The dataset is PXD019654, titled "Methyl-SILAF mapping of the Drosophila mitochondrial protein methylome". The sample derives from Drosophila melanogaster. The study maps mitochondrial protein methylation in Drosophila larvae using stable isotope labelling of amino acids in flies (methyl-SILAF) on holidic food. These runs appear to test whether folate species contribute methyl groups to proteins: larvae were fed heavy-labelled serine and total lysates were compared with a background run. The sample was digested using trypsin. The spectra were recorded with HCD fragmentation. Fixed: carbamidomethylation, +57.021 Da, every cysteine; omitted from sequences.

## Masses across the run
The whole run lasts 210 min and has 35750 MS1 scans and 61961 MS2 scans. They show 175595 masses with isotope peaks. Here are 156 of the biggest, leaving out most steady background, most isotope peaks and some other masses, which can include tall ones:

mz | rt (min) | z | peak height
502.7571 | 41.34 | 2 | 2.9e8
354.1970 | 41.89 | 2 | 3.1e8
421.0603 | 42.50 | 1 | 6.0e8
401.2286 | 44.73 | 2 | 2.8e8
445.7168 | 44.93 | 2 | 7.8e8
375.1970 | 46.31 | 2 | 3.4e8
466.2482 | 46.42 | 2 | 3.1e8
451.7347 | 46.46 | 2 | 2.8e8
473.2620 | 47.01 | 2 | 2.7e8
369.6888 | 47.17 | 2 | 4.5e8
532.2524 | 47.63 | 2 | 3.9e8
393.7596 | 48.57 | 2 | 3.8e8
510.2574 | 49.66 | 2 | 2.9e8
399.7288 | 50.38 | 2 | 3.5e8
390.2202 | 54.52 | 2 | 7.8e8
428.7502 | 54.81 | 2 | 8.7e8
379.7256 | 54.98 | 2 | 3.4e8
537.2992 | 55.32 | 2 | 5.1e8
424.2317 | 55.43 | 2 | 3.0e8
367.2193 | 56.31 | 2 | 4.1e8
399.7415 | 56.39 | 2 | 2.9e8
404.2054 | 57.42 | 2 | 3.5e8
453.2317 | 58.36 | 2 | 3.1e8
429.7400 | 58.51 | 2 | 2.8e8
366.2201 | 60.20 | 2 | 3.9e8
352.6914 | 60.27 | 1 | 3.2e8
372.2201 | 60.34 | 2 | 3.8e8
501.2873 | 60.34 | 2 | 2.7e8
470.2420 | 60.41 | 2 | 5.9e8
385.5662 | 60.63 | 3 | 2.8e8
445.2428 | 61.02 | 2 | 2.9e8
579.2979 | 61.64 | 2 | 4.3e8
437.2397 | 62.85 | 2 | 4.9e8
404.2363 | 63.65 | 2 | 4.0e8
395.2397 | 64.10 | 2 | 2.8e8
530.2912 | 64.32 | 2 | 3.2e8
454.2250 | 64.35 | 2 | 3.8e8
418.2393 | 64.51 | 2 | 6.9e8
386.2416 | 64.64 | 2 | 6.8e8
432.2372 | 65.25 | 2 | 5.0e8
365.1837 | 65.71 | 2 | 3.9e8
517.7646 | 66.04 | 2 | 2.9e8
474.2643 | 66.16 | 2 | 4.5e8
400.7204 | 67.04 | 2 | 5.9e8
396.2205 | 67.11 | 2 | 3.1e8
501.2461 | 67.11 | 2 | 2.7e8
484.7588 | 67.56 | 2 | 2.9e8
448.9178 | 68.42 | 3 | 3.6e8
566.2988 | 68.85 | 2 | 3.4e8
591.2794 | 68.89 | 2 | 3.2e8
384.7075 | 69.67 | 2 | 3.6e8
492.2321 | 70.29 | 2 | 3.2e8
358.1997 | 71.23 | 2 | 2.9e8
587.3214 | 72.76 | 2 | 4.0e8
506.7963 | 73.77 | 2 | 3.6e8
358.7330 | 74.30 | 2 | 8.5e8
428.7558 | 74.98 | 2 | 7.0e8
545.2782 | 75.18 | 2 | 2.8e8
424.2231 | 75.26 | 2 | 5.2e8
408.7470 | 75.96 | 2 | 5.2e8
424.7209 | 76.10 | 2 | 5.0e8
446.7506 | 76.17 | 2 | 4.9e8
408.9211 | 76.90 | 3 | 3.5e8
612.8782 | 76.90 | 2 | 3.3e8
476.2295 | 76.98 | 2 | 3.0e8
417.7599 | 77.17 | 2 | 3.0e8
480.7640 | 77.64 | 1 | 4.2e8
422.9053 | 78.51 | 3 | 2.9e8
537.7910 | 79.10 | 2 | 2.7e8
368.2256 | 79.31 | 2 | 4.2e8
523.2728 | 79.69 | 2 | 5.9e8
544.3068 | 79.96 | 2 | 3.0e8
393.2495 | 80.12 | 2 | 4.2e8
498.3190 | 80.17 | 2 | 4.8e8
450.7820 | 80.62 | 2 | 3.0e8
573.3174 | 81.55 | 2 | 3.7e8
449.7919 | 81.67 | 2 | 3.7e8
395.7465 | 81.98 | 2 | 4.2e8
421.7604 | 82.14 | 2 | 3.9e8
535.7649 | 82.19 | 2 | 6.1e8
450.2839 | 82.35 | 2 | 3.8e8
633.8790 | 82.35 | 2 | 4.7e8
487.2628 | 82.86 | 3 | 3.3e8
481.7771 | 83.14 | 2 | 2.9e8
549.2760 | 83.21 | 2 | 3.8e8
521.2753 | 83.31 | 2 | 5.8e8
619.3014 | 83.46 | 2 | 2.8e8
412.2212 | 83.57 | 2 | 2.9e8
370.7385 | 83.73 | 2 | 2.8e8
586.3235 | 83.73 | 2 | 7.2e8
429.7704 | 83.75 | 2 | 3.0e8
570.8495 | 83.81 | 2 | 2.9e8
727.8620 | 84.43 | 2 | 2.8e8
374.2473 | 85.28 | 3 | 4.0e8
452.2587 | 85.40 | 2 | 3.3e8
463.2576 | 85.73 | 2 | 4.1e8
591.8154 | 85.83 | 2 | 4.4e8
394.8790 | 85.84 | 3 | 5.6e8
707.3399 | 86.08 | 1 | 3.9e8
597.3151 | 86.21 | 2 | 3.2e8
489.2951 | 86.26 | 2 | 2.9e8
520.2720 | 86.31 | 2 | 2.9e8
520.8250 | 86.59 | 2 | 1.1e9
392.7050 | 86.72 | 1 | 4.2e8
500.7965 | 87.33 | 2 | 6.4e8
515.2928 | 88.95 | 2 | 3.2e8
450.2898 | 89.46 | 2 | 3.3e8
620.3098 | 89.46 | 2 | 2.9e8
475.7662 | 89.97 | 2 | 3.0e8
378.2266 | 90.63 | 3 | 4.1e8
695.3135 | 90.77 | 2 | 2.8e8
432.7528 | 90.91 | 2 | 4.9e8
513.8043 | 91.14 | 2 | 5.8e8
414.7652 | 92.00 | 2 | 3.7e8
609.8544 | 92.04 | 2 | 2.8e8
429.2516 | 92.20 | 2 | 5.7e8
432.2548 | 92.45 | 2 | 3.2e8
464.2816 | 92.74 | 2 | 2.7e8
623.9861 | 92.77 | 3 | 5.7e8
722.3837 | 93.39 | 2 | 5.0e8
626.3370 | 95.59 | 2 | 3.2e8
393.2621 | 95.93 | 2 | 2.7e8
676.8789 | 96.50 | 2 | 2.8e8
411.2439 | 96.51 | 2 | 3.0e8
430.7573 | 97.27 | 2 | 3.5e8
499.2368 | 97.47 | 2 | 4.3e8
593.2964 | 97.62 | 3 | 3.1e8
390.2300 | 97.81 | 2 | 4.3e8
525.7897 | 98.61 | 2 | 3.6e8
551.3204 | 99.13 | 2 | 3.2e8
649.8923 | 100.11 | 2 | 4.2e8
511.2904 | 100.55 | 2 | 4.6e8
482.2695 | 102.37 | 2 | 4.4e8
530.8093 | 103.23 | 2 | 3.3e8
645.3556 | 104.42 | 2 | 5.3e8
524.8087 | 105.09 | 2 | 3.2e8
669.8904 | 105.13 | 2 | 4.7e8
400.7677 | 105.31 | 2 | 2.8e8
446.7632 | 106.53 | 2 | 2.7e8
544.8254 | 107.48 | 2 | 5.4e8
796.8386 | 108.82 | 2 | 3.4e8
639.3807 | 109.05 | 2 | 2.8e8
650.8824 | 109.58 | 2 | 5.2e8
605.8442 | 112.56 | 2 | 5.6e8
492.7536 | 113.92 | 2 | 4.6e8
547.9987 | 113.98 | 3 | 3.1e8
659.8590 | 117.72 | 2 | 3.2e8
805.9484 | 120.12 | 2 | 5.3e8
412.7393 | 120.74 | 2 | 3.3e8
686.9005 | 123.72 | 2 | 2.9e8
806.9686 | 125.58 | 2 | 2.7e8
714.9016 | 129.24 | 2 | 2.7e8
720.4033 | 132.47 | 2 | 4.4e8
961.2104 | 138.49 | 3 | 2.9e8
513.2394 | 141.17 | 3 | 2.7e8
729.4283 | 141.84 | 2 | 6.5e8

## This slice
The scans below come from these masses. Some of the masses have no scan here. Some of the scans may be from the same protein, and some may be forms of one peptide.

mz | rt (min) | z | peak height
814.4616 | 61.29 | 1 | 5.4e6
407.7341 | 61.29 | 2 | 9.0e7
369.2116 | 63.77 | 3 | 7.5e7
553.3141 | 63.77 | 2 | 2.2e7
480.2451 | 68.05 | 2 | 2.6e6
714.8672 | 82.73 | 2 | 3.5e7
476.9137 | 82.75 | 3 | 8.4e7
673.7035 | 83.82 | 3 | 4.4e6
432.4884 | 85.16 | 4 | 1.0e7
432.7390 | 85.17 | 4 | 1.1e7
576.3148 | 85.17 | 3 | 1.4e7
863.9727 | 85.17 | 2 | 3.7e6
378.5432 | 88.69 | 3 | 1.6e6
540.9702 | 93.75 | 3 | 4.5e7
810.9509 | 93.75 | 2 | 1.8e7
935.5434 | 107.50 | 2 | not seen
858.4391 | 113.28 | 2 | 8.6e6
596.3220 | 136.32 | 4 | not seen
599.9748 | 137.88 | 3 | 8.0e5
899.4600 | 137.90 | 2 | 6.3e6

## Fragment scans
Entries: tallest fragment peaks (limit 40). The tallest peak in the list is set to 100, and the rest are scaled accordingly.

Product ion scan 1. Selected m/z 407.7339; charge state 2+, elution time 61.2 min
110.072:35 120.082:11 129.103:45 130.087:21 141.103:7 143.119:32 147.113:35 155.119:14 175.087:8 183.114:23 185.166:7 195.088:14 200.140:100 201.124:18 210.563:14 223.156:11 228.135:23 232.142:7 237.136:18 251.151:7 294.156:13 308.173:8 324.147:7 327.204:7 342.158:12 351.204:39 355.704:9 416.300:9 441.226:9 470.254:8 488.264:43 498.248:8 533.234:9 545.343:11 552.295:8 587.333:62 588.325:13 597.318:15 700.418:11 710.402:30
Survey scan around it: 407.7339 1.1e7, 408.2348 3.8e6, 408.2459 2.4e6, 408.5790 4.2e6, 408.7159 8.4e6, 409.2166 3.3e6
Candidate: NLVHGFK, high
Ion assignments:
- 110.072: immonium H
- 120.082: immonium F
- 129.103: y1-H2O
- 130.087: y1-NH3
- 147.113: y1
- 195.088: internal HG
- 200.140: a2
- 228.135: b2
- 237.136: internal VH
- 294.156: internal VHG
- 327.204: b3
- 342.158: internal HGF
- 351.204: y3
- 441.226: internal VHGF
- 470.254: y4-H2O
- 488.264: y4
- 587.333: y5
- 700.418: y6

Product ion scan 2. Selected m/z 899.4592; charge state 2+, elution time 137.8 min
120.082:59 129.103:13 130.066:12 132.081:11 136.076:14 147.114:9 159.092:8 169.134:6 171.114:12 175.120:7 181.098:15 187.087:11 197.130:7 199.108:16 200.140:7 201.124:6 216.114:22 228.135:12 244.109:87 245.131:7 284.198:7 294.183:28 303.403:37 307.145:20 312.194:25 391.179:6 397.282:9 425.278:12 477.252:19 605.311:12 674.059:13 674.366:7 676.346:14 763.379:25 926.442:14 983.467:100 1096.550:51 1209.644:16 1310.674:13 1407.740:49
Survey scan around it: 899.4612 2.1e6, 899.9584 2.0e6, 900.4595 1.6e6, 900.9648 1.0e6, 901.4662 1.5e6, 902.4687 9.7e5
Candidate: GWFPTLLGYSAQGLCK, high
Ion assignments:
- 120.082: immonium F
- 129.103: y1-H2O
- 136.076: immonium Y
- 147.114: y1
- 159.092: immonium W
- 171.114: internal LG
- 181.098: internal PT-H2O
- 199.108: internal PT
- 216.114: a2
- 244.109: b2
- 245.131: internal FP
- 284.198: internal LLG
- 294.183: internal PTL-H2O
- 307.145: y2
- 312.194: internal PTL
- 391.179: b3
- 425.278: internal PTLL
- 477.252: y4
- 605.311: y5
- 676.346: y6
- 763.379: y7
- 926.442: y8
- 983.467: y9
- 1096.550: y10
- 1209.644: y11
- 1310.674: y12
- 1407.740: y13

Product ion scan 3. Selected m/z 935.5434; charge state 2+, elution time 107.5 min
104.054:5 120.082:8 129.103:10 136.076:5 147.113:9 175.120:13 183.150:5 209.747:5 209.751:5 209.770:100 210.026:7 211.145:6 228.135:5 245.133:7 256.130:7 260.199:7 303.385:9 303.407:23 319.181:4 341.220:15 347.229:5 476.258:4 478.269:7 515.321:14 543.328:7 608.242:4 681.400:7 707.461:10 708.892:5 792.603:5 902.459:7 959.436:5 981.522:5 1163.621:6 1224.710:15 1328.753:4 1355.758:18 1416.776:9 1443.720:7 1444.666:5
Candidate: VALGIPRPPPPEMPASLK, fairly high
Ion assignments:
- 104.054: immonium M
- 129.103: y1-H2O
- 147.113: y1
- 256.130: internal PAS
- 260.199: y2
- 341.220: b4
- 347.229: y3
- 476.258: y9-H2O^2
- 515.321: y5
- 707.461: b7
- 708.892: y13^2
- 1163.621: y11
- 1224.710: b12
- 1355.758: b13
- 1416.776: y13

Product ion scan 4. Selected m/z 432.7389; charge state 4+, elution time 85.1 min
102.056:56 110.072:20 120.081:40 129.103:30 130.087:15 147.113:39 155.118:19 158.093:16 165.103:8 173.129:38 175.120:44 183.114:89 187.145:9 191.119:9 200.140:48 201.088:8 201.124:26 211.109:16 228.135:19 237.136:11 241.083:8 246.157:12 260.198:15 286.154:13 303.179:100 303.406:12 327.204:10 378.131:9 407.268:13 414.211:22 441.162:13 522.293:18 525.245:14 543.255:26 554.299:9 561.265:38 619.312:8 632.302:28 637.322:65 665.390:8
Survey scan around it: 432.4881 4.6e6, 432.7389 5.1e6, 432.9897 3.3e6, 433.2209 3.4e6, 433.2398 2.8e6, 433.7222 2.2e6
Candidate: NLVHGFKVTVAEEGAR isolated at M+1, fairly high
Ion assignments:
- 102.056: immonium E
- 110.072: immonium H
- 120.081: immonium F
- 158.093: y1-NH3
- 173.129: internal VT-CO
- 175.120: y1
- 183.114: internal VT-H2O
- 200.140: a2
- 201.088: internal AE
- 201.124: internal VT
- 211.109: b2-NH3
- 228.135: b2
- 237.136: internal VH
- 246.157: y2
- 286.154: y3-NH3
- 303.179: y3
- 327.204: b3
- 414.211: y4-H2O
- 543.255: y5-H2O
- 561.265: y5
- 632.302: y6

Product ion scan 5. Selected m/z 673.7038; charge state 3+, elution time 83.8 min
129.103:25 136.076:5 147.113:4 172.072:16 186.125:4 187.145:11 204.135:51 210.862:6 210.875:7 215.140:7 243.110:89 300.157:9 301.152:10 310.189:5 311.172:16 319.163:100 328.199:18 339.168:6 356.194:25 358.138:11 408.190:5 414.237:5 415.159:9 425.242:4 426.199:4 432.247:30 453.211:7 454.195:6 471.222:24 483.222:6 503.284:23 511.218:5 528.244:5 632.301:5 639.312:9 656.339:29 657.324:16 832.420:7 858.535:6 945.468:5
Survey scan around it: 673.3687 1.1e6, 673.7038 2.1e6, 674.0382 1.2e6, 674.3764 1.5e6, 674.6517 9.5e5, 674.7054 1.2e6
Candidate: YKNLVHGFKVTVAEEGAR isolated at M+1, low
Ion assignments:
- 136.076: immonium Y
- 408.190: y8-NH3^2
- 632.301: y6
- 832.420: y8

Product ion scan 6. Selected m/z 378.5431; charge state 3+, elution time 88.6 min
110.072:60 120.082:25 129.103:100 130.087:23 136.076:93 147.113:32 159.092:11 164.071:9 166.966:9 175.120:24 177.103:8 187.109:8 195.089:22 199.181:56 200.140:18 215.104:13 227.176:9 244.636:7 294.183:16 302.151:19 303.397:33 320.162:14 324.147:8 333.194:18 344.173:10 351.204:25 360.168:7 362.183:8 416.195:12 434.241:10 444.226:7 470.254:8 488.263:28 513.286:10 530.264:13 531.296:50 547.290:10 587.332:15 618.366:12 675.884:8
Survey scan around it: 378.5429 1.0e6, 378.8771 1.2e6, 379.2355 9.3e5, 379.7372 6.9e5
Compared with scan 1, the neutral mass is about 319.15 Da heavier. Recurring here: scan 1's y1, y3, y4 and y5. Moved by the same mass: scan 1's b2 to 547.290 (b4 here).
Candidate: (+27.99)-YKNLVHGFK, fairly high
Ion assignments:
- 110.072: immonium H
- 120.082: immonium F
- 129.103: y1-H2O
- 130.087: y1-NH3
- 136.076: immonium Y
- 147.113: y1
- 164.071: a1
- 195.089: internal HG
- 244.636: y4^2
- 294.183: y2
- 302.151: b2-H2O
- 320.162: b2
- 333.194: y3-H2O
- 351.204: y3
- 416.195: b3-H2O
- 470.254: y4-H2O
- 488.263: y4
- 530.264: b4-NH3
- 547.290: b4
- 587.332: y5

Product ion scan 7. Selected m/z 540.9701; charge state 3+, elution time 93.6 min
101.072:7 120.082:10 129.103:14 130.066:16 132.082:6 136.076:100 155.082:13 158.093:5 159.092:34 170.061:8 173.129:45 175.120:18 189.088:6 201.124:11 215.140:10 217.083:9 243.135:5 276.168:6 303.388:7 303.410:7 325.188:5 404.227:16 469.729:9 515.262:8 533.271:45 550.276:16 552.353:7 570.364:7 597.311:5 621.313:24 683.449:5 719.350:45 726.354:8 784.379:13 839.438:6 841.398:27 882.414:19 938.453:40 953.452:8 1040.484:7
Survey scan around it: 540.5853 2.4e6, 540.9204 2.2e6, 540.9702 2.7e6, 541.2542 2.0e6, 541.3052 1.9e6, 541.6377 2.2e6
Candidate: VKIQTIPGYANNFR, high
Ion assignments:
- 101.072: immonium Q
- 120.082: immonium F
- 136.076: immonium Y
- 155.082: internal PG
- 158.093: y1-NH3
- 175.120: y1
- 215.140: internal TI
- 469.729: y8^2
- 550.276: y4
- 552.353: b5-H2O
- 570.364: b5
- 621.313: y5
- 683.449: b6
- 784.379: y6
- 841.398: y7
- 938.453: y8

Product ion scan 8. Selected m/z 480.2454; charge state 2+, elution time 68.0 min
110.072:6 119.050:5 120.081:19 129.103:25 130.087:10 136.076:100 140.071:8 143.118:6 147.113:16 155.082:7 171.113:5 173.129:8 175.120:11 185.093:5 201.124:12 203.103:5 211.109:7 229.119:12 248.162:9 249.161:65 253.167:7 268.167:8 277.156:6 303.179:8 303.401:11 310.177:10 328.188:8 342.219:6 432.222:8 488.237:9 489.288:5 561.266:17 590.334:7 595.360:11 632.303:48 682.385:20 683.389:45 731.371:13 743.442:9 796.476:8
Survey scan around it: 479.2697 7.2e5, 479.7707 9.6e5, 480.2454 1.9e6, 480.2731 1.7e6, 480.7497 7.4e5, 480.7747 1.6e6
Candidate: (+27.99)-VTVAEEGAR, fairly high
Ion assignments:
- 175.120: y1
- 201.124: a2
- 211.109: b2-H2O
- 229.119: b2
- 303.179: y3
- 310.177: b3-H2O
- 328.188: b3
- 432.222: y4
- 561.266: y5
- 632.303: y6
- 731.371: y7

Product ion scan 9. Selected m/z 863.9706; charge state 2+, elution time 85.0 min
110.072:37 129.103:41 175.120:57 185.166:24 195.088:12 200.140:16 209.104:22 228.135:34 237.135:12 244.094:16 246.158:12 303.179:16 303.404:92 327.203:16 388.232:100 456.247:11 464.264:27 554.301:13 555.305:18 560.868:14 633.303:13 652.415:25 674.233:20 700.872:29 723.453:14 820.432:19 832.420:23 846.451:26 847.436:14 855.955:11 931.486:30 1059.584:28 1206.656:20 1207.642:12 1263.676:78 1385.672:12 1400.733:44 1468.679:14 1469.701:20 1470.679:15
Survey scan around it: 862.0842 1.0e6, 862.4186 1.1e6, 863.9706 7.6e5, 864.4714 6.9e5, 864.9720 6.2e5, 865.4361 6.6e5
Relative to scan 1, this peptide measures about 912.47 Da heavier. The peaks in common include scan 1's b2 and b3. Shifted by that mass: scan 1's y1 to 1059.584 (y10 here), y3 to 1263.676 (y12 here), y4 to 1400.733 (y13 here).
Candidate: NLVHGFKVTVAEEGAR, high
Ion assignments:
- 110.072: immonium H
- 175.120: y1
- 195.088: internal HG
- 200.140: a2
- 228.135: b2
- 237.135: internal VH
- 246.158: y2
- 303.179: y3
- 327.203: b3
- 464.264: b4
- 700.872: y13^2
- 832.420: y8
- 931.486: y9
- 1059.584: y10
- 1206.656: y11
- 1263.676: y12
- 1400.733: y13

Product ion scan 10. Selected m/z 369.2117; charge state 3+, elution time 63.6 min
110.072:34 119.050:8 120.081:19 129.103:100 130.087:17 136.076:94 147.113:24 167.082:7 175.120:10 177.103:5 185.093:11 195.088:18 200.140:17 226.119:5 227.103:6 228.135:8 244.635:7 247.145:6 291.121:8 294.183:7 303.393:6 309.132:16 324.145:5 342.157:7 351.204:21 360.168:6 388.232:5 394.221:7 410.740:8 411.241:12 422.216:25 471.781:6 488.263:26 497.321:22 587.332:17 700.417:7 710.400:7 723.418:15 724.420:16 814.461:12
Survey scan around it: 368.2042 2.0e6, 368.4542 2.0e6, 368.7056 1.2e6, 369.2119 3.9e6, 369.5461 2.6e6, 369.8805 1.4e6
Against scan 6, the neutral mass is about 27.99 Da lighter. The peaks in common include that scan's y1, y2, y3, y4, y4^2 and y5.
Candidate: YKNLVHGFK, high
Ion assignments:
- 110.072: immonium H
- 120.081: immonium F
- 129.103: y1-H2O
- 130.087: y1-NH3
- 136.076: immonium Y
- 147.113: y1
- 195.088: internal HG
- 200.140: internal NL-CO
- 228.135: internal NL
- 244.635: y4^2
- 294.183: y2
- 342.157: internal HGF
- 351.204: y3
- 471.781: y8^2
- 488.263: y4
- 587.332: y5
- 700.417: y6
- 814.461: y7

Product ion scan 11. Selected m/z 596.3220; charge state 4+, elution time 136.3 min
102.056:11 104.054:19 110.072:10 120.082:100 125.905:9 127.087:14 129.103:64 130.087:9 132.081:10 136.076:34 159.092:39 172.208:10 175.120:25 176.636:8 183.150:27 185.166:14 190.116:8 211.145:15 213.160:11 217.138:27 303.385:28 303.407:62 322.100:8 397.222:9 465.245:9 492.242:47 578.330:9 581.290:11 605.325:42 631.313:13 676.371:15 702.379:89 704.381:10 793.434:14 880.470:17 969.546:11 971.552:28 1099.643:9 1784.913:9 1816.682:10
Candidate: MLKEEGVNAFYKGLVPLWMR isolated at M+1, fairly high
Ion assignments:
- 102.056: immonium E
- 104.054: immonium M
- 120.082: immonium F
- 136.076: immonium Y
- 159.092: immonium W
- 175.120: y1
- 183.150: internal PL-CO
- 185.166: internal LV-CO
- 211.145: internal PL
- 213.160: internal LV
- 217.138: a2
- 397.222: internal PLW
- 492.242: y3
- 605.325: y4
- 631.313: b5
- 702.379: y5
- 880.470: b16-NH3^2
- 971.552: y8
- 1099.643: y9

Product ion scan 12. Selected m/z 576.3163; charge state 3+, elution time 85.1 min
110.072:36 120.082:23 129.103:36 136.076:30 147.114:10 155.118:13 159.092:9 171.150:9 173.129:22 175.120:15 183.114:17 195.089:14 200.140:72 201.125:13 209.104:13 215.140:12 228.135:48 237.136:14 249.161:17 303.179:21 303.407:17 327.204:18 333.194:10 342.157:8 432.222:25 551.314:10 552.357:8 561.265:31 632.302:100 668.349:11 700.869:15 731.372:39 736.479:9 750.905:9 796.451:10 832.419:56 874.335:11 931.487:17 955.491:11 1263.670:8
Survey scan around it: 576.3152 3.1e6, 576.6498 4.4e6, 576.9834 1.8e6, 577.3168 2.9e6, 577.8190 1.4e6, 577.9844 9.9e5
Same neutral mass as scan 9, in a different charge state and at about the same time. Recurring here: scan 9's b2, b3, y1, y3, y8, y9, y12 and y13^2.
Candidate: NLVHGFKVTVAEEGAR, high
Ion assignments:
- 110.072: immonium H
- 120.082: immonium F
- 173.129: internal VT-CO
- 175.120: y1
- 183.114: internal VT-H2O
- 195.089: internal HG
- 200.140: a2
- 201.125: internal VT
- 228.135: b2
- 237.136: internal VH
- 303.179: y3
- 327.204: b3
- 333.194: internal GFK
- 342.157: internal HGF
- 432.222: y4
- 561.265: y5
- 632.302: y6
- 668.349: b6
- 700.869: y13^2
- 731.372: y7
- 796.451: b7
- 832.419: y8
- 931.487: y9
- 1263.670: y12

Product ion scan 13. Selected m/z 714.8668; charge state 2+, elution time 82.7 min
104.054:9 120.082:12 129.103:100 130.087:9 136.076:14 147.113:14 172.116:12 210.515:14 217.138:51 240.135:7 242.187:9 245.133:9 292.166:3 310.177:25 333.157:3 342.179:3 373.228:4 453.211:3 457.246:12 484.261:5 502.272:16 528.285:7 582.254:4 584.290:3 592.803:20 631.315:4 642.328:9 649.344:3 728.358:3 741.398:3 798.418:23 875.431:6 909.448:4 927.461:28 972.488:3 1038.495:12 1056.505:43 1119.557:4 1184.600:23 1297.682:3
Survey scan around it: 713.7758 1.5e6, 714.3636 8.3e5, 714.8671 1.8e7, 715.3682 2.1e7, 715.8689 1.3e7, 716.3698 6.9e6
Candidate: MLKEEGVNAFYK, high
Ion assignments:
- 104.054: immonium M
- 120.082: immonium F
- 129.103: y1-H2O
- 130.087: y1-NH3
- 136.076: immonium Y
- 147.113: y1
- 217.138: a2
- 242.187: internal LK
- 245.133: b2
- 292.166: y2-H2O
- 310.177: y2
- 333.157: internal NAF
- 342.179: internal GVNA
- 373.228: b3
- 457.246: y3
- 484.261: b4-H2O
- 502.272: b4
- 528.285: y4
- 584.290: y10-NH3^2
- 592.803: y10^2
- 631.315: b5
- 642.328: y5
- 649.344: y11^2
- 741.398: y6
- 798.418: y7
- 909.448: y8-H2O
- 927.461: y8
- 972.488: b9
- 1038.495: y9-H2O
- 1056.505: y9
- 1119.557: b10
- 1184.600: y10
- 1297.682: y11

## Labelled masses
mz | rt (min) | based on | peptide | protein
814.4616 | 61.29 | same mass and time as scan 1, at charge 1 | NLVHGFK | Mpcp2
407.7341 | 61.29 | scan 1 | NLVHGFK | Mpcp2
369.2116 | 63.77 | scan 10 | YKNLVHGFK | Mpcp2
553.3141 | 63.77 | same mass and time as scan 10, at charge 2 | YKNLVHGFK | Mpcp2
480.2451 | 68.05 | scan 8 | (+27.99)-VTVAEEGAR | Mpcp2
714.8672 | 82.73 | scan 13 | MLKEEGVNAFYK | Mpcp2
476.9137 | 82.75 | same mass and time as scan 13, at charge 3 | MLKEEGVNAFYK | Mpcp2
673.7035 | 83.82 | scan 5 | YKNLVHGFKVTVAEEGAR isolated at M+1 (uncertain) | Mpcp2, if the peptide is right
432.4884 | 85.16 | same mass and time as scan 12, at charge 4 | NLVHGFKVTVAEEGAR | Mpcp2
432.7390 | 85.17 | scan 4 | NLVHGFKVTVAEEGAR isolated at M+1 | Mpcp2
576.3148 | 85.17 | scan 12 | NLVHGFKVTVAEEGAR | Mpcp2
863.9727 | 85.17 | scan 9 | NLVHGFKVTVAEEGAR | Mpcp2
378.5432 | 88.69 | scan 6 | (+27.99)-YKNLVHGFK | Mpcp2
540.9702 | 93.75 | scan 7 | VKIQTIPGYANNFR | Mpcp2
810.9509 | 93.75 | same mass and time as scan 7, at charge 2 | VKIQTIPGYANNFR | Mpcp2
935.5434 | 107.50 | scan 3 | VALGIPRPPPPEMPASLK | Mpcp2
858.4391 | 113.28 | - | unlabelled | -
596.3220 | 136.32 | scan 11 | MLKEEGVNAFYKGLVPLWMR isolated at M+1 | Mpcp2
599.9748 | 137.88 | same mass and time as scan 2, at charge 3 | GWFPTLLGYSAQGLCK | Mpcp2
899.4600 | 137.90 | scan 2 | GWFPTLLGYSAQGLCK | Mpcp2

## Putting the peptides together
- Scans 1, 2, 3, 4, 6, 7, 8, 9, 10, 11, 12 and 13: 9 peptides of Phosphate carrier protein, mitochondrial (Mpcp2, Q9XZE4). These scans cover residues 97-114, 119-134, 185-198, 204-223 and 335-352 of its 356 residues. Scan 5 may belong here too.